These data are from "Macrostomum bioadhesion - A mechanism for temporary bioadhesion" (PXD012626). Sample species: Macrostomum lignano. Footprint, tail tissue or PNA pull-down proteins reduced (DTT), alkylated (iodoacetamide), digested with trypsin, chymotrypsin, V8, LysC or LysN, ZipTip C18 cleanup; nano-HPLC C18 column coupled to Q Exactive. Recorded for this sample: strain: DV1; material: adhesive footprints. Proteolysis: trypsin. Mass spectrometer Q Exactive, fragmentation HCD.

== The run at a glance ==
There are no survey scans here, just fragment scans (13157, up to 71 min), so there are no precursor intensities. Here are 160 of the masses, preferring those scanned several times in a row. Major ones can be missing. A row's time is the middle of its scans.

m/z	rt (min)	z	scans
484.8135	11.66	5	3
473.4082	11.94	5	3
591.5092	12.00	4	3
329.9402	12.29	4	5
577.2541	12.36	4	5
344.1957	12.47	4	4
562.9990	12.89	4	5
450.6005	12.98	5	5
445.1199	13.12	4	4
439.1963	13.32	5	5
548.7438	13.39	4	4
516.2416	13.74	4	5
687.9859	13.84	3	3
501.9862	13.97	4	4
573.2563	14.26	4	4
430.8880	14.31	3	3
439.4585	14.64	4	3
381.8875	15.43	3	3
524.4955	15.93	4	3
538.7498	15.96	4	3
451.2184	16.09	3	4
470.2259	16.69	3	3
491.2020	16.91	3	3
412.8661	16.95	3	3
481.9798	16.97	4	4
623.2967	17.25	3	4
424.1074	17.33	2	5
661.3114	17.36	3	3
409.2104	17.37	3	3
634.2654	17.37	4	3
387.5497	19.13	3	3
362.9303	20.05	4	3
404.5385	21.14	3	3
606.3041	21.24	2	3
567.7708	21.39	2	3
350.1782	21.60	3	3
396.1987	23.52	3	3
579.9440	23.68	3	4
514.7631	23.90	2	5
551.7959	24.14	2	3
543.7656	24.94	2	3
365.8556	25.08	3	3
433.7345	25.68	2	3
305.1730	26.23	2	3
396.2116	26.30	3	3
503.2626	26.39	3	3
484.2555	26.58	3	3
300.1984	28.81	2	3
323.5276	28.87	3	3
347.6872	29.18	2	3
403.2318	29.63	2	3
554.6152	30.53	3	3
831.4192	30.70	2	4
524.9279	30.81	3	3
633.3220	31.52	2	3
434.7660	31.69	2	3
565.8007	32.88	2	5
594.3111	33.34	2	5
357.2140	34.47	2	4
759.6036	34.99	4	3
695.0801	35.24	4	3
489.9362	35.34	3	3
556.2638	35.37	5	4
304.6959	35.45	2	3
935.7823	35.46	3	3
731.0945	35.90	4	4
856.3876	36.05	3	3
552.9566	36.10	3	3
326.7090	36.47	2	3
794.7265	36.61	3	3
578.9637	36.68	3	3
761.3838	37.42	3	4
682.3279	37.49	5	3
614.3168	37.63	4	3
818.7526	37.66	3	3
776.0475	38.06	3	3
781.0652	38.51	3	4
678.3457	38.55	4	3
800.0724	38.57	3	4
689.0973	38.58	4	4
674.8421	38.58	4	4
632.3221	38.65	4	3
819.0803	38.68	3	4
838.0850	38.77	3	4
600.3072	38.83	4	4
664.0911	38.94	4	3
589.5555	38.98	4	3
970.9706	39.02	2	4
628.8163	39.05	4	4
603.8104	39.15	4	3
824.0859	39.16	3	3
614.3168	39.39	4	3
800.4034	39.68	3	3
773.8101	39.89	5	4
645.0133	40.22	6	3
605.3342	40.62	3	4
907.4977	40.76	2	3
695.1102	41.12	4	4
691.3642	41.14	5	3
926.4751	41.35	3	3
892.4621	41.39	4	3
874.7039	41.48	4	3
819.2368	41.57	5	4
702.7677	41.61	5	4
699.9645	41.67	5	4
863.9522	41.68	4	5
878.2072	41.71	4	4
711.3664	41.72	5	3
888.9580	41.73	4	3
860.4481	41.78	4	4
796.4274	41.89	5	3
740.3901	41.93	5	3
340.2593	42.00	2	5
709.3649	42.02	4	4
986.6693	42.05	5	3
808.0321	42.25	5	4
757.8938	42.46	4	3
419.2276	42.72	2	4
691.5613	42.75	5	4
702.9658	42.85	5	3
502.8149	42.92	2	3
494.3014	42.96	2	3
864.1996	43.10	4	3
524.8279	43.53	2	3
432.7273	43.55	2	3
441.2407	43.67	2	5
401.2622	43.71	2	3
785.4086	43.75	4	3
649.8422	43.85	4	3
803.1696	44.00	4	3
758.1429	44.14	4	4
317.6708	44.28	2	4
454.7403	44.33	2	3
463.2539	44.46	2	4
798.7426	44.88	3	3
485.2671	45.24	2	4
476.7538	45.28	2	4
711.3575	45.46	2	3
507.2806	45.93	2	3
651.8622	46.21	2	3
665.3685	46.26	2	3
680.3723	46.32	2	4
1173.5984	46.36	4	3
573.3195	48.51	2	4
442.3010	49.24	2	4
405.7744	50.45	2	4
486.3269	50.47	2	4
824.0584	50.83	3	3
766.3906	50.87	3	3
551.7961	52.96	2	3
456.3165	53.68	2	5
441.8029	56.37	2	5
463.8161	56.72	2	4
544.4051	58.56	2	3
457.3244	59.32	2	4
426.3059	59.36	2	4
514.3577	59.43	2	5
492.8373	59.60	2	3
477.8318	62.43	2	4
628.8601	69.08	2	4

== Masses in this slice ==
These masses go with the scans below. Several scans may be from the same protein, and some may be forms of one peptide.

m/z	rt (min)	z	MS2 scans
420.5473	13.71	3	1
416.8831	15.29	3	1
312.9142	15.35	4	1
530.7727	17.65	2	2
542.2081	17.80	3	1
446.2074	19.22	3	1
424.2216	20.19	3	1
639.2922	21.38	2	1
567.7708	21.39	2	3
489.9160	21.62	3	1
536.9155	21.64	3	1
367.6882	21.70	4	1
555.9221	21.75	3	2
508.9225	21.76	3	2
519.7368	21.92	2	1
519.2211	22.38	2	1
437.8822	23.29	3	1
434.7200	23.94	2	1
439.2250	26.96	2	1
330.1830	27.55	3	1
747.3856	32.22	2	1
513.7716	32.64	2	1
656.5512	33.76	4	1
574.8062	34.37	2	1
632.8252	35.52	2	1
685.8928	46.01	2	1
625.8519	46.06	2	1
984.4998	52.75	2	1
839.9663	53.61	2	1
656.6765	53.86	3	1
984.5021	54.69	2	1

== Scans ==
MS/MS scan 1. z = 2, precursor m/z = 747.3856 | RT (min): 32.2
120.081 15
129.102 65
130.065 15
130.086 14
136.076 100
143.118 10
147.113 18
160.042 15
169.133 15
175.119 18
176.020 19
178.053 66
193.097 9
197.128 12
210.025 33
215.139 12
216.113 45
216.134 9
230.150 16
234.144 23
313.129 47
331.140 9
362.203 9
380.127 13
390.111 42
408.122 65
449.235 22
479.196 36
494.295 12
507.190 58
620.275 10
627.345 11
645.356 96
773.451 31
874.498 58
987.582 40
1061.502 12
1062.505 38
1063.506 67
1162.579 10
Likeliest peptide: C(pyrocam)TYVLTKPVSGASK
Match probability: 0.70
Identified fragments:
120.081 15 ?
129.102 65 y1-18
130.065 15 ?
130.086 14 y1-17
136.076 100 Imm-Y
143.118 10 ?
147.113 18 y1
160.042 15 ?
169.133 15 PV-28 internal
175.119 18 ?
176.020 19 ?
178.053 66 ?
193.097 9 ?
197.128 12 PV internal
210.025 33 ?
215.139 12 LT internal
216.113 45 ?
216.134 9 y2-18
230.150 16 TK internal
234.144 23 y2
313.129 47 ?
331.140 9 ?
362.203 9 y4
380.127 13 a3
390.111 42 b3-18
408.122 65 b3
449.235 22 y5
479.196 36 a4
494.295 12 y10^2+
507.190 58 b4
620.275 10 b5
627.345 11 y7-18
645.356 96 y7
773.451 31 y8
874.498 58 y9
987.582 40 y10
1061.502 12 ?
1062.505 38 ?
1063.506 67 ?
1162.579 10 ?

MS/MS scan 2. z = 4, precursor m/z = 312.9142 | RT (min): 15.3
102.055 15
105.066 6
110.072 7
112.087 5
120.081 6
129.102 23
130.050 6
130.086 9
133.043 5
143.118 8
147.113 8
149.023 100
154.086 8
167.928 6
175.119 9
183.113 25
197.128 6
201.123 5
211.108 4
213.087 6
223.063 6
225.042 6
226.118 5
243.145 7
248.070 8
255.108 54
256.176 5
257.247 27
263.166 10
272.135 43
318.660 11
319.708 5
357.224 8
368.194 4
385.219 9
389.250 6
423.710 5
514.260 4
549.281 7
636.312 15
Likeliest peptide: DRIEVSC(cam)NKK
Match probability: 0.99
Identified fragments:
102.055 15 Imm-E
105.066 6 ?
110.072 7 ?
112.087 5 Imm-R-17
120.081 6 ?
129.102 23 y1-18
130.050 6 ?
130.086 9 y1-17
133.043 5 Imm-C(cam)
143.118 8 ?
147.113 8 y1
149.023 100 ?
154.086 8 ?
167.928 6 ?
175.119 9 ?
183.113 25 ?
197.128 6 ?
201.123 5 ?
211.108 4 ?
213.087 6 ?
223.063 6 ?
225.042 6 ?
226.118 5 ?
243.145 7 ?
248.070 8 ?
255.108 54 b2-17
256.176 5 ?
257.247 27 ?
263.166 10 ?
272.135 43 b2
318.660 11 y5^2+
319.708 5 ?
357.224 8 a3
368.194 4 y6^2+
385.219 9 b3
389.250 6 y3
423.710 5 y7-18^2+
514.260 4 b4
549.281 7 y4
636.312 15 y5

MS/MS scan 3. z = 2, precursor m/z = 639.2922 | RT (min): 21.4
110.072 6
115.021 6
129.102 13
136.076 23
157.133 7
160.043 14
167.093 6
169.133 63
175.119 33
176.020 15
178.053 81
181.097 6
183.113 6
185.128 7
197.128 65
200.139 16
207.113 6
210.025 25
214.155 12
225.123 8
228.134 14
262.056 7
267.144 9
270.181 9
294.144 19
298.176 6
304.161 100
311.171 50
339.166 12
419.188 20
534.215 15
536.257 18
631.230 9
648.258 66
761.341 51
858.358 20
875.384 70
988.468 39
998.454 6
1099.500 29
Likeliest peptide: no reliable match

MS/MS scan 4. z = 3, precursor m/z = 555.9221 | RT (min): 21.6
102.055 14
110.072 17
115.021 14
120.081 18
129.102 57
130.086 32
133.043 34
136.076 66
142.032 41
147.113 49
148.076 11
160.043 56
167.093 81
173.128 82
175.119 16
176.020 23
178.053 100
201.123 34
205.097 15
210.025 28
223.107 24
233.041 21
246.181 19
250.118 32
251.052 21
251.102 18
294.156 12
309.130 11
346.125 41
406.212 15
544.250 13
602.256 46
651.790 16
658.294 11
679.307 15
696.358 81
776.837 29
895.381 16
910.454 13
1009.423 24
Likeliest peptide: ISYVH(cam)NSESGEC(cam)VK
Match probability: 0.90
Identified fragments:
102.055 14 Imm-E
110.072 17 Imm-H
115.021 14 ?
120.081 18 ?
129.102 57 y1-18
130.086 32 y1-17
133.043 34 Imm-C(cam)
136.076 66 Imm-Y
142.032 41 ?
147.113 49 y1
148.076 11 ?
160.043 56 ?
167.093 81 ?
173.128 82 a2
175.119 16 ?
176.020 23 ?
178.053 100 ?
201.123 34 b2
205.097 15 ?
210.025 28 ?
223.107 24 ?
233.041 21 ?
246.181 19 y2
250.118 32 ?
251.052 21 ?
251.102 18 ?
294.156 12 ?
309.130 11 ?
346.125 41 ?
406.212 15 y3
544.250 13 SYVH(cam) internal
602.256 46 y10^2+
651.790 16 y11^2+
658.294 11 ?
679.307 15 y6
696.358 81 ?
776.837 29 y13^2+
895.381 16 y8
910.454 13 ?
1009.423 24 y9

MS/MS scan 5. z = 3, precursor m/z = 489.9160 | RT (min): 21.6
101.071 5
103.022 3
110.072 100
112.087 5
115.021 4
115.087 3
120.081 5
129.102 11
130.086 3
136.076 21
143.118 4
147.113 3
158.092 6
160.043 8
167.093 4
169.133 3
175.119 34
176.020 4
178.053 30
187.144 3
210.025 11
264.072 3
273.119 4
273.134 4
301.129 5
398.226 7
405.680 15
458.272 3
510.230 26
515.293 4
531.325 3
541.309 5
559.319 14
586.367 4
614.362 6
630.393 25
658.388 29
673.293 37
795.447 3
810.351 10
Likeliest peptide: RVTTTVHYGYDR
Match probability: 0.99
Identified fragments:
101.071 5 ?
103.022 3 ?
110.072 100 Imm-H
112.087 5 Imm-R-17
115.021 4 ?
115.087 3 ?
120.081 5 b2-17^2+
129.102 11 ?
130.086 3 ?
136.076 21 Imm-Y
143.118 4 ?
147.113 3 ?
158.092 6 y1-17
160.043 8 ?
167.093 4 ?
169.133 3 ?
175.119 34 y1
176.020 4 ?
178.053 30 ?
187.144 3 ?
210.025 11 ?
264.072 3 ?
273.119 4 y2-17
273.134 4 HY-28 internal
301.129 5 HY internal
398.226 7 b7^2+
405.680 15 y6^2+
458.272 3 b4
510.230 26 y4
515.293 4 ?
531.325 3 a5
541.309 5 b5-18
559.319 14 b5
586.367 4 ?
614.362 6 ?
630.393 25 a6
658.388 29 b6
673.293 37 y5
795.447 3 b7
810.351 10 y6

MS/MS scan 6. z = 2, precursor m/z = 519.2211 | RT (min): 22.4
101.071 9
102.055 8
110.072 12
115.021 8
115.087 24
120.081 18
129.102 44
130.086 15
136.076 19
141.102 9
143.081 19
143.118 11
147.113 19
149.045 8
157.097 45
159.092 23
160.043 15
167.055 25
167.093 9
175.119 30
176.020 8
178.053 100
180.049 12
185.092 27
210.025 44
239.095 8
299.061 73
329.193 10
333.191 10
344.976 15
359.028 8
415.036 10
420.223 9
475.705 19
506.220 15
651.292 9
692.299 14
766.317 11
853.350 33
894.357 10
Likeliest peptide: SPSDC(cam)ASWK
Match probability: 0.99
Identified fragments:
101.071 9 ?
102.055 8 ?
110.072 12 ?
115.021 8 ?
115.087 24 ?
120.081 18 ?
129.102 44 y1-18
130.086 15 y1-17
136.076 19 ?
141.102 9 ?
143.081 19 ?
143.118 11 ?
147.113 19 y1
149.045 8 ?
157.097 45 a2
159.092 23 Imm-W
160.043 15 ?
167.055 25 ?
167.093 9 ?
175.119 30 ?
176.020 8 ?
178.053 100 ?
180.049 12 ?
185.092 27 b2
210.025 44 ?
239.095 8 ?
299.061 73 ?
329.193 10 ?
333.191 10 y2
344.976 15 ?
359.028 8 ?
415.036 10 ?
420.223 9 y3
475.705 19 y8^2+
506.220 15 ?
651.292 9 y5
692.299 14 ?
766.317 11 y6
853.350 33 y7
894.357 10 ?

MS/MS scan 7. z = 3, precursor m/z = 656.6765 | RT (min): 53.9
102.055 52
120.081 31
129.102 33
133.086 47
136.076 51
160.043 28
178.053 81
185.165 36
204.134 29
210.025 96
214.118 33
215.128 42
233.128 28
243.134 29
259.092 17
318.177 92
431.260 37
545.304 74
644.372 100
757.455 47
Likeliest peptide: GGSPYTYLEELIVNINGK via the M+1 peak
Match probability: 0.90
Identified fragments:
102.055 52 Imm-E
120.081 31 ?
129.102 33 y1-18
133.086 47 ?
136.076 51 Imm-Y
160.043 28 ?
178.053 81 ?
185.165 36 ?
204.134 29 y2
210.025 96 ?
214.118 33 VN internal
215.128 42 ?
233.128 28 ?
243.134 29 LE internal
259.092 17 EE internal
318.177 92 y3
431.260 37 y4
545.304 74 y5
644.372 100 y6
757.455 47 y7

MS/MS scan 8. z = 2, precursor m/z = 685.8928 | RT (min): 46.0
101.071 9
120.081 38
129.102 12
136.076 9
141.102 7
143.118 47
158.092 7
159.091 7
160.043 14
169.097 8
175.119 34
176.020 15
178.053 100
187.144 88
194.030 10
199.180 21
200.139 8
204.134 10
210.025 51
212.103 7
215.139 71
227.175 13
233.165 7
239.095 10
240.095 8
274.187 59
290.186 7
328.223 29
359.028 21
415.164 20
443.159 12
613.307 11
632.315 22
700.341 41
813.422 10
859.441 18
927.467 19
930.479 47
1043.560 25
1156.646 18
Likeliest peptide: TILIANIWGDVR
Match probability: 0.99
Identified fragments:
101.071 9 ?
120.081 38 ?
129.102 12 ?
136.076 9 ?
141.102 7 ?
143.118 47 ?
158.092 7 y1-17
159.091 7 Imm-W
160.043 14 ?
169.097 8 ?
175.119 34 y1
176.020 15 ?
178.053 100 ?
187.144 88 a2
194.030 10 ?
199.180 21 IL-28 internal
200.139 8 ?
204.134 10 ?
210.025 51 ?
212.103 7 ?
215.139 71 b2
227.175 13 IL internal
233.165 7 ?
239.095 10 ?
240.095 8 ?
274.187 59 y2
290.186 7 ?
328.223 29 b3
359.028 21 ?
415.164 20 ?
443.159 12 ?
613.307 11 ?
632.315 22 y5
700.341 41 ?
813.422 10 ?
859.441 18 y7
927.467 19 ?
930.479 47 y8
1043.560 25 y9
1156.646 18 y10

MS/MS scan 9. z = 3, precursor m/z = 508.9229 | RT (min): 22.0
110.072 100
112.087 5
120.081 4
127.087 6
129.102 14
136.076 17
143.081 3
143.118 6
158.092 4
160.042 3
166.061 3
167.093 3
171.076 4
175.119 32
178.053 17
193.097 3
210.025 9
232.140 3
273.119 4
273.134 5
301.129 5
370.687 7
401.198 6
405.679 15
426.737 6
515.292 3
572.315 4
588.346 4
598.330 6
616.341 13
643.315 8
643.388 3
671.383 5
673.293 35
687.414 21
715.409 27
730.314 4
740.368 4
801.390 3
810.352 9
Likeliest peptide: (cam)-RVTTTVHYGYDR
Match probability: 0.35
Identified fragments:
110.072 100 Imm-H
112.087 5 Imm-R-17
120.081 4 ?
127.087 6 ?
129.102 14 ?
136.076 17 Imm-Y
143.081 3 ?
143.118 6 ?
158.092 4 y1-17
160.042 3 ?
166.061 3 ?
167.093 3 ?
171.076 4 ?
175.119 32 y1
178.053 17 ?
193.097 3 ?
210.025 9 ?
232.140 3 ?
273.119 4 y2-17
273.134 5 HY-28 internal
301.129 5 HY internal
370.687 7 ?
401.198 6 ?
405.679 15 y6^2+
426.737 6 b7^2+
515.292 3 b4
572.315 4 ?
588.346 4 a5
598.330 6 b5-18
616.341 13 b5
643.315 8 ?
643.388 3 ?
671.383 5 ?
673.293 35 y5
687.414 21 a6
715.409 27 b6
730.314 4 ?
740.368 4 ?
801.390 3 ?
810.352 9 y6

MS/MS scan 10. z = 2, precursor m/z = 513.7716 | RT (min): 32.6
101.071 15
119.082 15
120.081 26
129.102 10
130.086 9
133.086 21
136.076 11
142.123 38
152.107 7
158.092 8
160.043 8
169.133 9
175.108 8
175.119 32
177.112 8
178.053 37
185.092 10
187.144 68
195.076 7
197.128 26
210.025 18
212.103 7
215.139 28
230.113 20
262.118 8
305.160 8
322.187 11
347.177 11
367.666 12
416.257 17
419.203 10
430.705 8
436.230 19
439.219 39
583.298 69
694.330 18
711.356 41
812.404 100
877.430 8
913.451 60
Likeliest peptide: ITTQFNFR
Match probability: 0.99
Identified fragments:
101.071 15 Imm-Q
119.082 15 ?
120.081 26 Imm-F
129.102 10 ?
130.086 9 ?
133.086 21 ?
136.076 11 ?
142.123 38 ?
152.107 7 ?
158.092 8 y1-17
160.043 8 ?
169.133 9 ?
175.108 8 ?
175.119 32 y1
177.112 8 ?
178.053 37 ?
185.092 10 ?
187.144 68 a2
195.076 7 ?
197.128 26 b2-18
210.025 18 ?
212.103 7 TQ-18 internal
215.139 28 b2
230.113 20 TQ internal
262.118 8 FN internal
305.160 8 y2-17
322.187 11 y2
347.177 11 ?
367.666 12 ?
416.257 17 ?
419.203 10 y3-17
430.705 8 ?
436.230 19 y3
439.219 39 ?
583.298 69 y4
694.330 18 y5-17
711.356 41 y5
812.404 100 y6
877.430 8 ?
913.451 60 y7

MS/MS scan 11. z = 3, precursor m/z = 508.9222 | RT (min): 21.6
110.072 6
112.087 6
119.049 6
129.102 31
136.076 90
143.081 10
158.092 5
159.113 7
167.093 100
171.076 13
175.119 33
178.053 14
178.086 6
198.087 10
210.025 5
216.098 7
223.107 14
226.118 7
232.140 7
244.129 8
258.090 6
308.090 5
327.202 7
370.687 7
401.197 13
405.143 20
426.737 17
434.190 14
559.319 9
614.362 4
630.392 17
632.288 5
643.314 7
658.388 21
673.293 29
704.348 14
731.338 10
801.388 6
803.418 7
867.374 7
Likeliest peptide: RVTTTVH(cam)YGYDR
Match probability: 0.40
Identified fragments:
110.072 6 Imm-H
112.087 6 Imm-R-17
119.049 6 ?
129.102 31 ?
136.076 90 Imm-Y
143.081 10 ?
158.092 5 y1-17
159.113 7 ?
167.093 100 ?
171.076 13 ?
175.119 33 y1
178.053 14 ?
178.086 6 ?
198.087 10 ?
210.025 5 ?
216.098 7 ?
223.107 14 ?
226.118 7 ?
232.140 7 ?
244.129 8 ?
258.090 6 ?
308.090 5 ?
327.202 7 ?
370.687 7 ?
401.197 13 ?
405.143 20 ?
426.737 17 b7^2+
434.190 14 y6^2+
559.319 9 b5
614.362 4 ?
630.392 17 a6
632.288 5 ?
643.314 7 ?
658.388 21 b6
673.293 29 y5
704.348 14 ?
731.338 10 ?
801.388 6 ?
803.418 7 ?
867.374 7 y6

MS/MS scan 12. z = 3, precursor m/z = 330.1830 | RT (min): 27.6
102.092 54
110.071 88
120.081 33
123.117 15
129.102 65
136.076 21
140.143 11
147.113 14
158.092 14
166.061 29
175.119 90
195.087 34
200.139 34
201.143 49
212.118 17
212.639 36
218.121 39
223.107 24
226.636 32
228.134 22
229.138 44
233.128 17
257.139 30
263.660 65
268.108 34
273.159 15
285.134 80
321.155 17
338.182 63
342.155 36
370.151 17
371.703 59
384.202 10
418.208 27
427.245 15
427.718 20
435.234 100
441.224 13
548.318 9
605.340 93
Likeliest peptide: VFHGLPYR
Match probability: 0.99
Identified fragments:
102.092 54 ?
110.071 88 Imm-H
120.081 33 Imm-F
123.117 15 ?
129.102 65 ?
136.076 21 Imm-Y
140.143 11 ?
147.113 14 ?
158.092 14 y1-17
166.061 29 ?
175.119 90 y1
195.087 34 HG internal
200.139 34 ?
201.143 49 ?
212.118 17 ?
212.639 36 ?
218.121 39 y3^2+
223.107 24 ?
226.636 32 ?
228.134 22 ?
229.138 44 ?
233.128 17 ?
257.139 30 FH-28 internal
263.660 65 ?
268.108 34 ?
273.159 15 ?
285.134 80 FH internal
321.155 17 y2-17
338.182 63 y2
342.155 36 FHG internal
370.151 17 ?
371.703 59 y6^2+
384.202 10 b3
418.208 27 y3-17
427.245 15 ?
427.718 20 ?
435.234 100 y3
441.224 13 b4
548.318 9 y4
605.340 93 y5

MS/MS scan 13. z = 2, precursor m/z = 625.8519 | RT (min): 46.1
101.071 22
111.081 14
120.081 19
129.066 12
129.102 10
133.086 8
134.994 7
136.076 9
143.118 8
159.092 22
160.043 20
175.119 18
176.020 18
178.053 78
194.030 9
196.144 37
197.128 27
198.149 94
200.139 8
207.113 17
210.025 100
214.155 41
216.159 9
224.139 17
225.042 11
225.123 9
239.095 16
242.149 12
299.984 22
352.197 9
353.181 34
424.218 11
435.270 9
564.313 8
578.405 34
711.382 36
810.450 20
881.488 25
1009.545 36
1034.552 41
Likeliest peptide: QIQAVFELFR
Match probability: 0.90
Identified fragments:
101.071 22 a1
111.081 14 ?
120.081 19 Imm-F
129.066 12 ?
129.102 10 ?
133.086 8 ?
134.994 7 ?
136.076 9 ?
143.118 8 ?
159.092 22 ?
160.043 20 ?
175.119 18 y1
176.020 18 ?
178.053 78 ?
194.030 9 ?
196.144 37 ?
197.128 27 ?
198.149 94 ?
200.139 8 ?
207.113 17 ?
210.025 100 ?
214.155 41 a2
216.159 9 ?
224.139 17 b2-18
225.042 11 ?
225.123 9 b2-17
239.095 16 ?
242.149 12 b2
299.984 22 ?
352.197 9 b3-18
353.181 34 b3-17
424.218 11 b4-17
435.270 9 y3
564.313 8 y4
578.405 34 ?
711.382 36 y5
810.450 20 y6
881.488 25 y7
1009.545 36 y8
1034.552 41 ?

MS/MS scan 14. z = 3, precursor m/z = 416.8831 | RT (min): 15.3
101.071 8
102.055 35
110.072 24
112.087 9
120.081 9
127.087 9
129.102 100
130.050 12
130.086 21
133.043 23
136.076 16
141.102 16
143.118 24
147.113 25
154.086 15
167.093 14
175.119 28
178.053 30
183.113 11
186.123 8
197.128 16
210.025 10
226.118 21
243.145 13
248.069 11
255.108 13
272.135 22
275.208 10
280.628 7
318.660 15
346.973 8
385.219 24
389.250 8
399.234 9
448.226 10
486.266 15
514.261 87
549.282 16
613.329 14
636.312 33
The same neutral mass as scan 2, in a different charge state and at about the same time. The peaks in common include scan 2's b2, b3, b4, y1, y3, y4, y5 and y5^2+.
Likeliest peptide: DRIEVSC(cam)NKK
Match probability: 0.99
Identified fragments:
101.071 8 ?
102.055 35 Imm-E
110.072 24 ?
112.087 9 Imm-R-17
120.081 9 ?
127.087 9 ?
129.102 100 y1-18
130.050 12 ?
130.086 21 y1-17
133.043 23 Imm-C(cam)
136.076 16 ?
141.102 16 ?
143.118 24 ?
147.113 25 y1
154.086 15 ?
167.093 14 ?
175.119 28 ?
178.053 30 ?
183.113 11 ?
186.123 8 ?
197.128 16 ?
210.025 10 ?
226.118 21 ?
243.145 13 ?
248.069 11 ?
255.108 13 b2-17
272.135 22 b2
275.208 10 y2
280.628 7 ?
318.660 15 y5^2+
346.973 8 ?
385.219 24 b3
389.250 8 y3
399.234 9 RIE internal
448.226 10 ?
486.266 15 a4
514.261 87 b4
549.282 16 y4
613.329 14 b5
636.312 33 y5

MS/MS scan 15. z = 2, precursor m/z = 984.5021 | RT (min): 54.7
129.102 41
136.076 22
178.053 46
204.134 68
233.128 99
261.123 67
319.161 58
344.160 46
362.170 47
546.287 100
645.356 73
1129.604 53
Likeliest peptide: GGSPYTYLEELIVNIN(deam)GK
Match probability: 0.90
Identified fragments:
129.102 41 y1-18
136.076 22 Imm-Y
178.053 46 ?
204.134 68 y2
233.128 99 PY-28 internal
261.123 67 PY internal
319.161 58 y3
344.160 46 PYT-18 internal
362.170 47 PYT internal
546.287 100 y5
645.356 73 y6
1129.604 53 y10

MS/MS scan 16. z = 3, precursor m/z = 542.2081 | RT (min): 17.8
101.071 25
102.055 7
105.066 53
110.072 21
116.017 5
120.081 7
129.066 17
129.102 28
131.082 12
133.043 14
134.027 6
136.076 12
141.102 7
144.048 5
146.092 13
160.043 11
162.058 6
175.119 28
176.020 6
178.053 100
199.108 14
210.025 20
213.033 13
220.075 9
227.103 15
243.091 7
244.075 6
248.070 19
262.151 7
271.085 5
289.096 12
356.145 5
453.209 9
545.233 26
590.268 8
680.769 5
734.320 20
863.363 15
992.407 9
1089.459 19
Likeliest peptide: SC(cam)QC(cam)PEEGSHYDR
Match probability: 0.99
Identified fragments:
101.071 25 Imm-Q
102.055 7 Imm-E
105.066 53 ?
110.072 21 Imm-H
116.017 5 ?
120.081 7 ?
129.066 17 ?
129.102 28 ?
131.082 12 ?
133.043 14 Imm-C(cam)
134.027 6 ?
136.076 12 Imm-Y
141.102 7 ?
144.048 5 ?
146.092 13 ?
160.043 11 ?
162.058 6 ?
175.119 28 y1
176.020 6 ?
178.053 100 ?
199.108 14 ?
210.025 20 ?
213.033 13 ?
220.075 9 a2
227.103 15 ?
243.091 7 ?
244.075 6 ?
248.070 19 b2
262.151 7 ?
271.085 5 ?
289.096 12 ?
356.145 5 PEE internal
453.209 9 y3
545.233 26 y9^2+
590.268 8 y4
680.769 5 y11-17^2+
734.320 20 y6
863.363 15 y7
992.407 9 y8
1089.459 19 y9

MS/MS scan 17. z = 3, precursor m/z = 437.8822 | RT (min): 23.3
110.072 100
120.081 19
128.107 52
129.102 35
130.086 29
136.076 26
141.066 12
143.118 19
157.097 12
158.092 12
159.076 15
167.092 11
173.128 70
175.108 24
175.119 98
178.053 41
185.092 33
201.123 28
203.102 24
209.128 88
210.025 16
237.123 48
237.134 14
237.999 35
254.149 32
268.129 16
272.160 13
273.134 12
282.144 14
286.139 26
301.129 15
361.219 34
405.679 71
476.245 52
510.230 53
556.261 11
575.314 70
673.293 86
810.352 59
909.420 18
Compared with scan 5, the neutral mass is about 156.10 Da lighter. The peaks in common include that scan's y1, y4, y5, y6 and y6^2+.
Likeliest peptide: VTTTVHYGYDR
Match probability: 0.99
Identified fragments:
110.072 100 Imm-H
120.081 19 ?
128.107 52 ?
129.102 35 ?
130.086 29 ?
136.076 26 Imm-Y
141.066 12 ?
143.118 19 ?
157.097 12 ?
158.092 12 y1-17
159.076 15 ?
167.092 11 ?
173.128 70 a2
175.108 24 TT-28 internal
175.119 98 y1
178.053 41 ?
185.092 33 TT-18 internal
201.123 28 b2
203.102 24 TT internal
209.128 88 ?
210.025 16 ?
237.123 48 ?
237.134 14 VH internal
237.999 35 ?
254.149 32 ?
268.129 16 ?
272.160 13 ?
273.134 12 HY-28 internal
282.144 14 ?
286.139 26 ?
301.129 15 HY internal
361.219 34 ?
405.679 71 y6^2+
476.245 52 ?
510.230 53 y4
556.261 11 y9^2+
575.314 70 ?
673.293 86 y5
810.352 59 y6
909.420 18 y7

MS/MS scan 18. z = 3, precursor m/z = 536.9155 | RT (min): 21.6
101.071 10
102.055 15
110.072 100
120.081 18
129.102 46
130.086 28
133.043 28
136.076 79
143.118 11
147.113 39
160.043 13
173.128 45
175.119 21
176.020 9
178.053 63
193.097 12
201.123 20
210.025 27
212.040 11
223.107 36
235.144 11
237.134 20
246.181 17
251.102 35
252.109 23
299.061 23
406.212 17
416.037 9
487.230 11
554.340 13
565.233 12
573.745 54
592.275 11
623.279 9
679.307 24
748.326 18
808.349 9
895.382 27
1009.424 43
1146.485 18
Compared with scan 4, this peptide measures about 57.02 Da lighter. The peaks in common include scan 4's b2, y1, y2, y3, y6, y8 and y9. Shifted by that mass, divided by the ion's charge: scan 4's y10^2+ to 573.745, y11^2+ to 623.279, y13^2+ to 748.326.
Likeliest peptide: ISYVHNSESGEC(cam)VK
Match probability: 0.99
Identified fragments:
101.071 10 ?
102.055 15 Imm-E
110.072 100 Imm-H
120.081 18 ?
129.102 46 y1-18
130.086 28 y1-17
133.043 28 Imm-C(cam)
136.076 79 Imm-Y
143.118 11 ?
147.113 39 y1
160.043 13 ?
173.128 45 a2
175.119 21 ?
176.020 9 ?
178.053 63 ?
193.097 12 ?
201.123 20 b2
210.025 27 ?
212.040 11 ?
223.107 36 SY-28 internal
235.144 11 ?
237.134 20 VH internal
246.181 17 y2
251.102 35 SY internal
252.109 23 HN internal
299.061 23 ?
406.212 17 y3
416.037 9 ?
487.230 11 SYVH internal
554.340 13 ?
565.233 12 y10-17^2+
573.745 54 y10^2+
592.275 11 y5
623.279 9 y11^2+
679.307 24 y6
748.326 18 y13^2+
808.349 9 y7
895.382 27 y8
1009.424 43 y9
1146.485 18 y10

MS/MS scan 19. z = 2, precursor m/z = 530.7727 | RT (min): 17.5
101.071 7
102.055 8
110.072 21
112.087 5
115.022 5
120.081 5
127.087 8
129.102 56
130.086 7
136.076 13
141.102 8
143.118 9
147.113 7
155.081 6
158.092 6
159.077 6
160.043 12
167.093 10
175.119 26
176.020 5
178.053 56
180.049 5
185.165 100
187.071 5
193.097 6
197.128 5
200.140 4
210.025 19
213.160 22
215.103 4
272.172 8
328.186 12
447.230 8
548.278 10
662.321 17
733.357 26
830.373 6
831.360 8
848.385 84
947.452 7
Likeliest peptide: LVDANTSNAR
Match probability: 0.99
Identified fragments:
101.071 7 ?
102.055 8 ?
110.072 21 ?
112.087 5 Imm-R-17
115.022 5 ?
120.081 5 ?
127.087 8 ?
129.102 56 ?
130.086 7 ?
136.076 13 ?
141.102 8 ?
143.118 9 ?
147.113 7 ?
155.081 6 ?
158.092 6 y1-17
159.077 6 DA-28 internal
160.043 12 ?
167.093 10 ?
175.119 26 y1
176.020 5 ?
178.053 56 ?
180.049 5 ?
185.165 100 a2
187.071 5 DA internal
193.097 6 ?
197.128 5 ?
200.140 4 ?
210.025 19 ?
213.160 22 b2
215.103 4 VD internal
272.172 8 ?
328.186 12 b3
447.230 8 y4
548.278 10 y5
662.321 17 y6
733.357 26 y7
830.373 6 y8-18
831.360 8 y8-17
848.385 84 y8
947.452 7 y9

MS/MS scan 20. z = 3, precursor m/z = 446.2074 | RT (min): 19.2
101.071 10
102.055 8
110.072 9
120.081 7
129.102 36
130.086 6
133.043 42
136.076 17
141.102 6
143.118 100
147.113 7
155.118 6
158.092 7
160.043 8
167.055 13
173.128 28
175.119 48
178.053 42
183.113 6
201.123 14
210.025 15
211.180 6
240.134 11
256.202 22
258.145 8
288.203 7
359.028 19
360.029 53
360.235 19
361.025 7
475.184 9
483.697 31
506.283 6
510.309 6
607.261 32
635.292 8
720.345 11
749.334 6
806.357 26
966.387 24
Likeliest peptide: LSGIC(cam)GNC(cam)DGKR
Match probability: 0.99
Identified fragments:
101.071 10 ?
102.055 8 ?
110.072 9 ?
120.081 7 ?
129.102 36 ?
130.086 6 ?
133.043 42 Imm-C(cam)
136.076 17 ?
141.102 6 ?
143.118 100 ?
147.113 7 ?
155.118 6 ?
158.092 7 y1-17
160.043 8 ?
167.055 13 ?
173.128 28 a2
175.119 48 y1
178.053 42 ?
183.113 6 b2-18
201.123 14 b2
210.025 15 ?
211.180 6 ?
240.134 11 b3-18
256.202 22 ?
258.145 8 b3
288.203 7 ?
359.028 19 ?
360.029 53 ?
360.235 19 y3
361.025 7 ?
475.184 9 y8-17^2+
483.697 31 y8^2+
506.283 6 ?
510.309 6 ?
607.261 32 ?
635.292 8 y5
720.345 11 ?
749.334 6 y6
806.357 26 y7
966.387 24 y8

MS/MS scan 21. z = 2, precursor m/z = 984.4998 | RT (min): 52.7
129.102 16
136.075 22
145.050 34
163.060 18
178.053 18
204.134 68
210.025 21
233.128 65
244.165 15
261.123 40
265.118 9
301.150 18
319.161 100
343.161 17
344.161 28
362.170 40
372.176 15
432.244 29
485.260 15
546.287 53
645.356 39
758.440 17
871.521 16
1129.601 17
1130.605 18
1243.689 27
The same precursor as scan 15, but 2 min earlier. The peaks in common include that scan's y2, y3, y5, y6 and y10.
Likeliest peptide: GGSPYTYLEELIVNIN(deam)GK
Match probability: 0.90
Identified fragments:
129.102 16 y1-18
136.075 22 Imm-Y
145.050 34 ?
163.060 18 ?
178.053 18 ?
204.134 68 y2
210.025 21 ?
233.128 65 PY-28 internal
244.165 15 ?
261.123 40 PY internal
265.118 9 YT internal
301.150 18 y3-18
319.161 100 y3
343.161 17 NIN(deam) internal
344.161 28 PYT-18 internal
362.170 40 PYT internal
372.176 15 LEE internal
432.244 29 y4
485.260 15 LEEL internal
546.287 53 y5
645.356 39 y6
758.440 17 y7
871.521 16 y8
1129.601 17 y10
1130.605 18 y10 isotope
1243.689 27 ?

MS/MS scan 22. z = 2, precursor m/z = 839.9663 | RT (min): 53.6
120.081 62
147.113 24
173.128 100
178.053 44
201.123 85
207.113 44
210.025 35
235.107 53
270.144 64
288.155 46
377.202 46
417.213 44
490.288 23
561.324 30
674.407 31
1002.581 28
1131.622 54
Likeliest peptide: SLSFLEQTVIALTEK
Match probability: 0.99
Identified fragments:
120.081 62 Imm-F
147.113 24 y1
173.128 100 a2
178.053 44 ?
201.123 85 b2
207.113 44 SF-28 internal
210.025 35 ?
235.107 53 SF internal
270.144 64 b3-18
288.155 46 b3
377.202 46 y3
417.213 44 b4-18
490.288 23 y4
561.324 30 y5
674.407 31 y6
1002.581 28 y9
1131.622 54 y10

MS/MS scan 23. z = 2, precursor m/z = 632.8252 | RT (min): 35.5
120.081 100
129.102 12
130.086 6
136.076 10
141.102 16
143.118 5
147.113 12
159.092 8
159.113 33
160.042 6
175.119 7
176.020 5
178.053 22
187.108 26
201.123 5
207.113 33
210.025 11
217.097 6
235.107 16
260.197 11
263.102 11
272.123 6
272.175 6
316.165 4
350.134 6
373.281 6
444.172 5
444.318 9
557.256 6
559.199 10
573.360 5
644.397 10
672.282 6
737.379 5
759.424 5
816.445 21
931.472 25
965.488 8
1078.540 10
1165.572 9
Likeliest peptide: VSFDGDAEAIIK
Match probability: 0.99
Identified fragments:
120.081 100 Imm-F
129.102 12 y1-18
130.086 6 y1-17
136.076 10 ?
141.102 16 ?
143.118 5 ?
147.113 12 y1
159.092 8 ?
159.113 33 a2
160.042 6 ?
175.119 7 ?
176.020 5 ?
178.053 22 ?
187.108 26 b2
201.123 5 ?
207.113 33 SF-28 internal
210.025 11 ?
217.097 6 SF-18 internal
235.107 16 SF internal
260.197 11 y2
263.102 11 FD internal
272.123 6 AEA internal
272.175 6 ?
316.165 4 b3-18
350.134 6 SFD internal
373.281 6 y3
444.172 5 ?
444.318 9 y4
557.256 6 ?
559.199 10 ?
573.360 5 y5
644.397 10 y6
672.282 6 ?
737.379 5 ?
759.424 5 y7
816.445 21 y8
931.472 25 y9
965.488 8 ?
1078.540 10 y10
1165.572 9 y11

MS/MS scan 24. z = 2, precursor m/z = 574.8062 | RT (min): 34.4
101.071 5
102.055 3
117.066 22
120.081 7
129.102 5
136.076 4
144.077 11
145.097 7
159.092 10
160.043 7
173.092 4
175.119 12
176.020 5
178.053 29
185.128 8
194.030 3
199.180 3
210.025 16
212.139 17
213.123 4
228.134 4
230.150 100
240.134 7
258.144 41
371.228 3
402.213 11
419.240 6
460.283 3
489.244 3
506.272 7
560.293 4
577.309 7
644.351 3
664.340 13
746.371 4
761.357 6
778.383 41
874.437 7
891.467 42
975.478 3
Likeliest peptide: (cam)-SLINSASPFR
Match probability: 0.65
Identified fragments:
101.071 5 ?
102.055 3 ?
117.066 22 a1
120.081 7 Imm-F
129.102 5 ?
136.076 4 ?
144.077 11 ?
145.097 7 ?
159.092 10 ?
160.043 7 ?
173.092 4 ?
175.119 12 y1
176.020 5 ?
178.053 29 ?
185.128 8 ?
194.030 3 ?
199.180 3 ?
210.025 16 ?
212.139 17 ?
213.123 4 ?
228.134 4 IN internal
230.150 100 a2
240.134 7 b2-18
258.144 41 b2
371.228 3 b3
402.213 11 y3-17
419.240 6 y3
460.283 3 ?
489.244 3 y4-17
506.272 7 y4
560.293 4 ?
577.309 7 y5
644.351 3 ?
664.340 13 y6
746.371 4 ?
761.357 6 y7-17
778.383 41 y7
874.437 7 y8-17
891.467 42 y8
975.478 3 ?

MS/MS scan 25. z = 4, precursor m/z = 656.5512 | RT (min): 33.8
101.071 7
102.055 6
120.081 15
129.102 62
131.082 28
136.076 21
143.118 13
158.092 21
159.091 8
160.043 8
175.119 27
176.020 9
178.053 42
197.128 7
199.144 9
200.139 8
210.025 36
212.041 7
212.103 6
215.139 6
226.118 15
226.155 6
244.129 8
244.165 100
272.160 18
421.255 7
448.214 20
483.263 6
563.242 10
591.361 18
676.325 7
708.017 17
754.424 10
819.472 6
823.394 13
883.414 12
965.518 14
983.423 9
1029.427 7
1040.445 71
Likeliest peptide: C(pyrocam)DDKPEREEC(cam)IDKPNYGLFVR
Match probability: 0.30
Identified fragments:
101.071 7 ?
102.055 6 Imm-E
120.081 15 Imm-F
129.102 62 ?
131.082 28 ?
136.076 21 Imm-Y
143.118 13 ?
158.092 21 y1-17
159.091 8 ?
160.043 8 ?
175.119 27 y1
176.020 9 ?
178.053 42 ?
197.128 7 ?
199.144 9 ?
200.139 8 ?
210.025 36 ?
212.041 7 ?
212.103 6 ?
215.139 6 ?
226.118 15 ?
226.155 6 ?
244.129 8 ?
244.165 100 ?
272.160 18 ?
421.255 7 y3
448.214 20 ?
483.263 6 y8^2+
563.242 10 ?
591.361 18 y5
676.325 7 ?
708.017 17 y17^3+
754.424 10 y6
819.472 6 ?
823.394 13 ?
883.414 12 ?
965.518 14 y8
983.423 9 ?
1029.427 7 ?
1040.445 71 ?

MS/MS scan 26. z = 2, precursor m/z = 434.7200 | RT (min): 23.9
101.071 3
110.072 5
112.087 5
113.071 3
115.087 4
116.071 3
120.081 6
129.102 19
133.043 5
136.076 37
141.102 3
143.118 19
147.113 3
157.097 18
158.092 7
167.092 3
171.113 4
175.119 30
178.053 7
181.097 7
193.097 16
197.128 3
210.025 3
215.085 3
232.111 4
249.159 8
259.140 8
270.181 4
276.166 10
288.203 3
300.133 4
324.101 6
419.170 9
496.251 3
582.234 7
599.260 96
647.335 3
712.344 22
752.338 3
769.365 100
Likeliest peptide: VGIYC(cam)TR
Match probability: 0.85
Identified fragments:
101.071 3 ?
110.072 5 ?
112.087 5 Imm-R-17
113.071 3 ?
115.087 4 ?
116.071 3 ?
120.081 6 ?
129.102 19 a2
133.043 5 Imm-C(cam)
136.076 37 Imm-Y
141.102 3 ?
143.118 19 GI-28 internal
147.113 3 ?
157.097 18 b2
158.092 7 y1-17
167.092 3 ?
171.113 4 GI internal
175.119 30 y1
178.053 7 ?
181.097 7 ?
193.097 16 ?
197.128 3 ?
210.025 3 ?
215.085 3 ?
232.111 4 ?
249.159 8 ?
259.140 8 y2-17
270.181 4 b3
276.166 10 y2
288.203 3 ?
300.133 4 y4^2+
324.101 6 YC(cam) internal
419.170 9 y3-17
496.251 3 ?
582.234 7 y4-17
599.260 96 y4
647.335 3 ?
712.344 22 y5
752.338 3 y6-17
769.365 100 y6

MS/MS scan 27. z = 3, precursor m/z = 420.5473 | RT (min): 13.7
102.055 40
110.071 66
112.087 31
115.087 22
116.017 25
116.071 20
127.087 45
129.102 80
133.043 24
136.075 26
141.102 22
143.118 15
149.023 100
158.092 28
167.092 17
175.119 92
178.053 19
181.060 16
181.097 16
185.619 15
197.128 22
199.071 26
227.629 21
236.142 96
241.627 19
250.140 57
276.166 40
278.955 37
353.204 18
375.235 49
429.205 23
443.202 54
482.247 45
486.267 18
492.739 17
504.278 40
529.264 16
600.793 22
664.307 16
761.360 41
Likeliest peptide: (cam)-RREPC(cam)EVTR
Match probability: 0.75
Identified fragments:
102.055 40 Imm-E
110.071 66 ?
112.087 31 Imm-R-17
115.087 22 ?
116.017 25 ?
116.071 20 ?
127.087 45 ?
129.102 80 ?
133.043 24 Imm-C(cam)
136.075 26 ?
141.102 22 ?
143.118 15 ?
149.023 100 ?
158.092 28 y1-17
167.092 17 ?
175.119 92 y1
178.053 19 ?
181.060 16 ?
181.097 16 ?
185.619 15 b2^2+
197.128 22 ?
199.071 26 ?
227.629 21 ?
236.142 96 ?
241.627 19 b3-17^2+
250.140 57 b3^2+
276.166 40 y2
278.955 37 ?
353.204 18 b2-17
375.235 49 y3
429.205 23 ?
443.202 54 b6^2+
482.247 45 b3-17
486.267 18 y4-18
492.739 17 b7^2+
504.278 40 y4
529.264 16 ?
600.793 22 ?
664.307 16 y5
761.360 41 y6

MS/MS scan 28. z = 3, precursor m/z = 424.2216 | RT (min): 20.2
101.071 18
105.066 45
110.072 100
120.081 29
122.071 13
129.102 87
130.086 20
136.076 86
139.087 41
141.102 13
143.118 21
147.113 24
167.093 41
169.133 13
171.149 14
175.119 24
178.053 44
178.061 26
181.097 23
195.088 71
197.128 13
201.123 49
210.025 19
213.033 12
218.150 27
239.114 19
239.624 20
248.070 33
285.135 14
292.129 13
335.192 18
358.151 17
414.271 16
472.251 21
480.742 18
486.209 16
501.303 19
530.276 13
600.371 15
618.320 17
Likeliest peptide: GHYQVTIHTSK
Match probability: 0.99
Identified fragments:
101.071 18 Imm-Q
105.066 45 ?
110.072 100 Imm-H
120.081 29 ?
122.071 13 ?
129.102 87 y1-18
130.086 20 y1-17
136.076 86 Imm-Y
139.087 41 ?
141.102 13 ?
143.118 21 ?
147.113 24 y1
167.093 41 a2
169.133 13 ?
171.149 14 ?
175.119 24 ?
178.053 44 ?
178.061 26 ?
181.097 23 ?
195.088 71 b2
197.128 13 ?
201.123 49 ?
210.025 19 ?
213.033 12 ?
218.150 27 ?
239.114 19 ?
239.624 20 ?
248.070 33 ?
285.135 14 ?
292.129 13 ?
335.192 18 y3
358.151 17 b3
414.271 16 ?
472.251 21 y4
480.742 18 ?
486.209 16 b4
501.303 19 ?
530.276 13 y9-17^2+
600.371 15 ?
618.320 17 ?

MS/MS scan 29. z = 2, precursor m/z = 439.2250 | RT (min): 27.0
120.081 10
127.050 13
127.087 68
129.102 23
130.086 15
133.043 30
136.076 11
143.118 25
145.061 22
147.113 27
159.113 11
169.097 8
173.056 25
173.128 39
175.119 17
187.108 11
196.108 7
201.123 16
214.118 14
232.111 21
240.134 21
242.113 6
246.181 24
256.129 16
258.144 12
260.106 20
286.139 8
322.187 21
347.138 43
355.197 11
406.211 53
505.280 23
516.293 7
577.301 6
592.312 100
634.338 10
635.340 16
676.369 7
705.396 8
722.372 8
Likeliest peptide: DGLSVC(cam)VK
Match probability: 0.99
Identified fragments:
120.081 10 ?
127.050 13 ?
127.087 68 ?
129.102 23 y1-18
130.086 15 y1-17
133.043 30 Imm-C(cam)
136.076 11 ?
143.118 25 ?
145.061 22 a2
147.113 27 y1
159.113 11 ?
169.097 8 ?
173.056 25 b2
173.128 39 ?
175.119 17 ?
187.108 11 ?
196.108 7 ?
201.123 16 ?
214.118 14 ?
232.111 21 ?
240.134 21 ?
242.113 6 ?
246.181 24 y2
256.129 16 ?
258.144 12 a3
260.106 20 ?
286.139 8 b3
322.187 21 ?
347.138 43 SVC(cam) internal
355.197 11 ?
406.211 53 y3
505.280 23 y4
516.293 7 ?
577.301 6 ?
592.312 100 y5
634.338 10 ?
635.340 16 ?
676.369 7 ?
705.396 8 y6
722.372 8 ?

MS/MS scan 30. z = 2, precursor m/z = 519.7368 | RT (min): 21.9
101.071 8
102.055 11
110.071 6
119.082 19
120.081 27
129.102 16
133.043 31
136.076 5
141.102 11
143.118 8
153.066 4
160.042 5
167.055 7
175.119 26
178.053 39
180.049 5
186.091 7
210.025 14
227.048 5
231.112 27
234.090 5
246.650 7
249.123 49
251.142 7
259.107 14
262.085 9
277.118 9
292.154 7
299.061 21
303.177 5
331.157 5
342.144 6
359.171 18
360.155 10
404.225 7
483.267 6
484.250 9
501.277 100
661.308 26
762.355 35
Likeliest peptide: EFTC(cam)PTQR
Match probability: 0.99
Identified fragments:
101.071 8 Imm-Q
102.055 11 a1
110.071 6 ?
119.082 19 ?
120.081 27 Imm-F
129.102 16 ?
133.043 31 Imm-C(cam)
136.076 5 ?
141.102 11 ?
143.118 8 ?
153.066 4 ?
160.042 5 ?
167.055 7 ?
175.119 26 y1
178.053 39 ?
180.049 5 ?
186.091 7 ?
210.025 14 ?
227.048 5 ?
231.112 27 ?
234.090 5 TC(cam)-28 internal
246.650 7 ?
249.123 49 a2
251.142 7 y4^2+
259.107 14 b2-18
262.085 9 TC(cam) internal
277.118 9 b2
292.154 7 ?
299.061 21 ?
303.177 5 y2
331.157 5 y5^2+
342.144 6 ?
359.171 18 ?
360.155 10 b3-18
404.225 7 y3
483.267 6 y4-18
484.250 9 y4-17
501.277 100 y4
661.308 26 y5
762.355 35 y6

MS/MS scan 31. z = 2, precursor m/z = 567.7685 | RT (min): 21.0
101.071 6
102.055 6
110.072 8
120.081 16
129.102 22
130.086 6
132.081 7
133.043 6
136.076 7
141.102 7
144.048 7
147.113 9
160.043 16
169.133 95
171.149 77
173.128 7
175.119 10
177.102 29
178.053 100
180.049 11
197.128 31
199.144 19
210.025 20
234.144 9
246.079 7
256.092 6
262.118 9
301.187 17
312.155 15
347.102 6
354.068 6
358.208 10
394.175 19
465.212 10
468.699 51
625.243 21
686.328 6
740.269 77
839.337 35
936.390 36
Likeliest peptide: VVPVDC(cam)AC(cam)SK
Match probability: 0.99
Identified fragments:
101.071 6 ?
102.055 6 ?
110.072 8 ?
120.081 16 ?
129.102 22 y1-18
130.086 6 y1-17
132.081 7 ?
133.043 6 Imm-C(cam)
136.076 7 ?
141.102 7 ?
144.048 7 ?
147.113 9 y1
160.043 16 ?
169.133 95 VP-28 internal
171.149 77 a2
173.128 7 ?
175.119 10 ?
177.102 29 ?
178.053 100 ?
180.049 11 ?
197.128 31 VP internal
199.144 19 b2
210.025 20 ?
234.144 9 y2
246.079 7 ?
256.092 6 ?
262.118 9 ?
301.187 17 ?
312.155 15 PVD internal
347.102 6 DC(cam)A internal
354.068 6 ?
358.208 10 ?
394.175 19 y3
465.212 10 y4
468.699 51 y8^2+
625.243 21 y5
686.328 6 ?
740.269 77 y6
839.337 35 y7
936.390 36 y8

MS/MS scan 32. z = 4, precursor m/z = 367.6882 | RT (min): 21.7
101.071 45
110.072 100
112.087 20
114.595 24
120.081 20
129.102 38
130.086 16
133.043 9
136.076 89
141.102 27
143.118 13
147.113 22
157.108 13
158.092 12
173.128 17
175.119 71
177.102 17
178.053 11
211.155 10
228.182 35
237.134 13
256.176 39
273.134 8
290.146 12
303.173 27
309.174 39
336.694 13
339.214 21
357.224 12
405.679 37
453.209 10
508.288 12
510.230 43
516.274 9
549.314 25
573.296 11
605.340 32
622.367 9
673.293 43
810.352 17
The same neutral mass as scan 5, in a different charge state and at about the same time. Shared peaks include that scan's y1, y4, y5, y6 and y6^2+.
Likeliest peptide: RVTTTVHYGYDR
Match probability: 0.99
Identified fragments:
101.071 45 ?
110.072 100 Imm-H
112.087 20 Imm-R-17
114.595 24 ?
120.081 20 b2-17^2+
129.102 38 ?
130.086 16 ?
133.043 9 ?
136.076 89 Imm-Y
141.102 27 ?
143.118 13 ?
147.113 22 ?
157.108 13 y1-18
158.092 12 y1-17
173.128 17 ?
175.119 71 y1
177.102 17 ?
178.053 11 ?
211.155 10 ?
228.182 35 a2
237.134 13 VH internal
256.176 39 b2
273.134 8 ?
290.146 12 y2
303.173 27 ?
309.174 39 ?
336.694 13 ?
339.214 21 b3-18
357.224 12 b3
405.679 37 y6^2+
453.209 10 y3
508.288 12 ?
510.230 43 y4
516.274 9 ?
549.314 25 ?
573.296 11 ?
605.340 32 ?
622.367 9 ?
673.293 43 y5
810.352 17 y6

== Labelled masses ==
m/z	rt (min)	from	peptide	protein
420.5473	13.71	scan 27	(cam)-RREPC(cam)EVTR (uncertain)	VWFD domain-containing protein (A0A267H9D8), if the peptide is right
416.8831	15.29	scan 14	DRIEVSC(cam)NKK	VWFD domain-containing protein (A0A267H9D8)
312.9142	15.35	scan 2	DRIEVSC(cam)NKK	VWFD domain-containing protein (A0A267H9D8)
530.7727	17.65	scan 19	LVDANTSNAR	VWFD domain-containing protein (A0A267H9D8)
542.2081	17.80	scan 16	SC(cam)QC(cam)PEEGSHYDR	VWFD domain-containing protein (A0A267H9D8)
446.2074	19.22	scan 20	LSGIC(cam)GNC(cam)DGKR	VWFD domain-containing protein (A0A267H9D8)
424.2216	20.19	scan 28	GHYQVTIHTSK	VWFD domain-containing protein (A0A267H9D8)
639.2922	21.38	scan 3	unknown	-
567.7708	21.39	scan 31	VVPVDC(cam)AC(cam)SK	VWFD domain-containing protein (A0A267H9D8)
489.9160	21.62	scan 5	RVTTTVHYGYDR	VWFD domain-containing protein (A0A267H9D8)
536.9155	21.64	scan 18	ISYVHNSESGEC(cam)VK	VWFD domain-containing protein (A0A267H9D8)
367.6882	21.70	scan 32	RVTTTVHYGYDR	VWFD domain-containing protein (A0A267H9D8)
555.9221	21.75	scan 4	ISYVH(cam)NSESGEC(cam)VK	VWFD domain-containing protein (A0A267H9D8)
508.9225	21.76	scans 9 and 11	RVTTTVH(cam)YGYDR (only a guess)	VWFD domain-containing protein (A0A267H9D8), if the peptide is right
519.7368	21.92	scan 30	EFTC(cam)PTQR	VWFD domain-containing protein (A0A267H9D8)
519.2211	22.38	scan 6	SPSDC(cam)ASWK	VWFD domain-containing protein (A0A267H9D8)
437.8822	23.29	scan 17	VTTTVHYGYDR	VWFD domain-containing protein (A0A267H9D8)
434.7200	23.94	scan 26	VGIYC(cam)TR	VWFD domain-containing protein (A0A267H9D8)
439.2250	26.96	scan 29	DGLSVC(cam)VK	VWFD domain-containing protein (A0A267H9D8)
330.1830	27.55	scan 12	VFHGLPYR	VWFD domain-containing protein (A0A267H9D8)
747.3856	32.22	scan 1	C(pyrocam)TYVLTKPVSGASK (uncertain)	VWFD domain-containing protein (A0A267H9D8), if the peptide is right
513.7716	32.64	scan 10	ITTQFNFR	VWFD domain-containing protein (A0A267H9D8)
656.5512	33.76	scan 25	C(pyrocam)DDKPEREEC(cam)IDKPNYGLFVR (only a guess)	VWFD domain-containing protein (A0A267H9D8), if the peptide is right
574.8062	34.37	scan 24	(cam)-SLINSASPFR (uncertain)	VWFD domain-containing protein (A0A267H9D8), if the peptide is right
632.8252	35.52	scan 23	VSFDGDAEAIIK	VWFD domain-containing protein (A0A267H9D8)
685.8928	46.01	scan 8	TILIANIWGDVR	Kinesin-like protein (A0A1I8HAS3)
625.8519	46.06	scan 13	QIQAVFELFR	Kinesin-like protein (A0A1I8HAS3)
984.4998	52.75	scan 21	GGSPYTYLEELIVNIN(deam)GK	VWFD domain-containing protein (A0A267H9D8)
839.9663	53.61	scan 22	SLSFLEQTVIALTEK	Kinesin-like protein (A0A1I8HAS3)
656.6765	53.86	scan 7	GGSPYTYLEELIVNINGK via the M+1 peak	VWFD domain-containing protein (A0A267H9D8)
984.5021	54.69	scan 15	GGSPYTYLEELIVNIN(deam)GK	VWFD domain-containing protein (A0A267H9D8)

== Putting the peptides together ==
- Scans 2, 4, 5, 6, 7, 10, 12, 14, 15, 16, 17, 18, 19, 20, 21, 23, 26, 28, 29, 30, 31 and 32: 17 peptides of VWFD domain-containing protein (BOX15_Mlig026472g1, A0A267H9D8). These scans cover residues 46-57, 132-149, 164-171, 197-208, 217-228, 425-433, 496-508, 577-583, 674-683, 846-859, 897-906, 1271-1288, 1293-1300, 1360-1367 and 1489-1499 of its 3797 residues. Scans 1, 9, 11, 24, 25 and 27 may belong here too.
- Scans 8, 13 and 22: 3 peptides of Kinesin-like protein (A0A1I8HAS3). These scans cover residues 286-300, 326-337 and 432-441 of its 817 residues.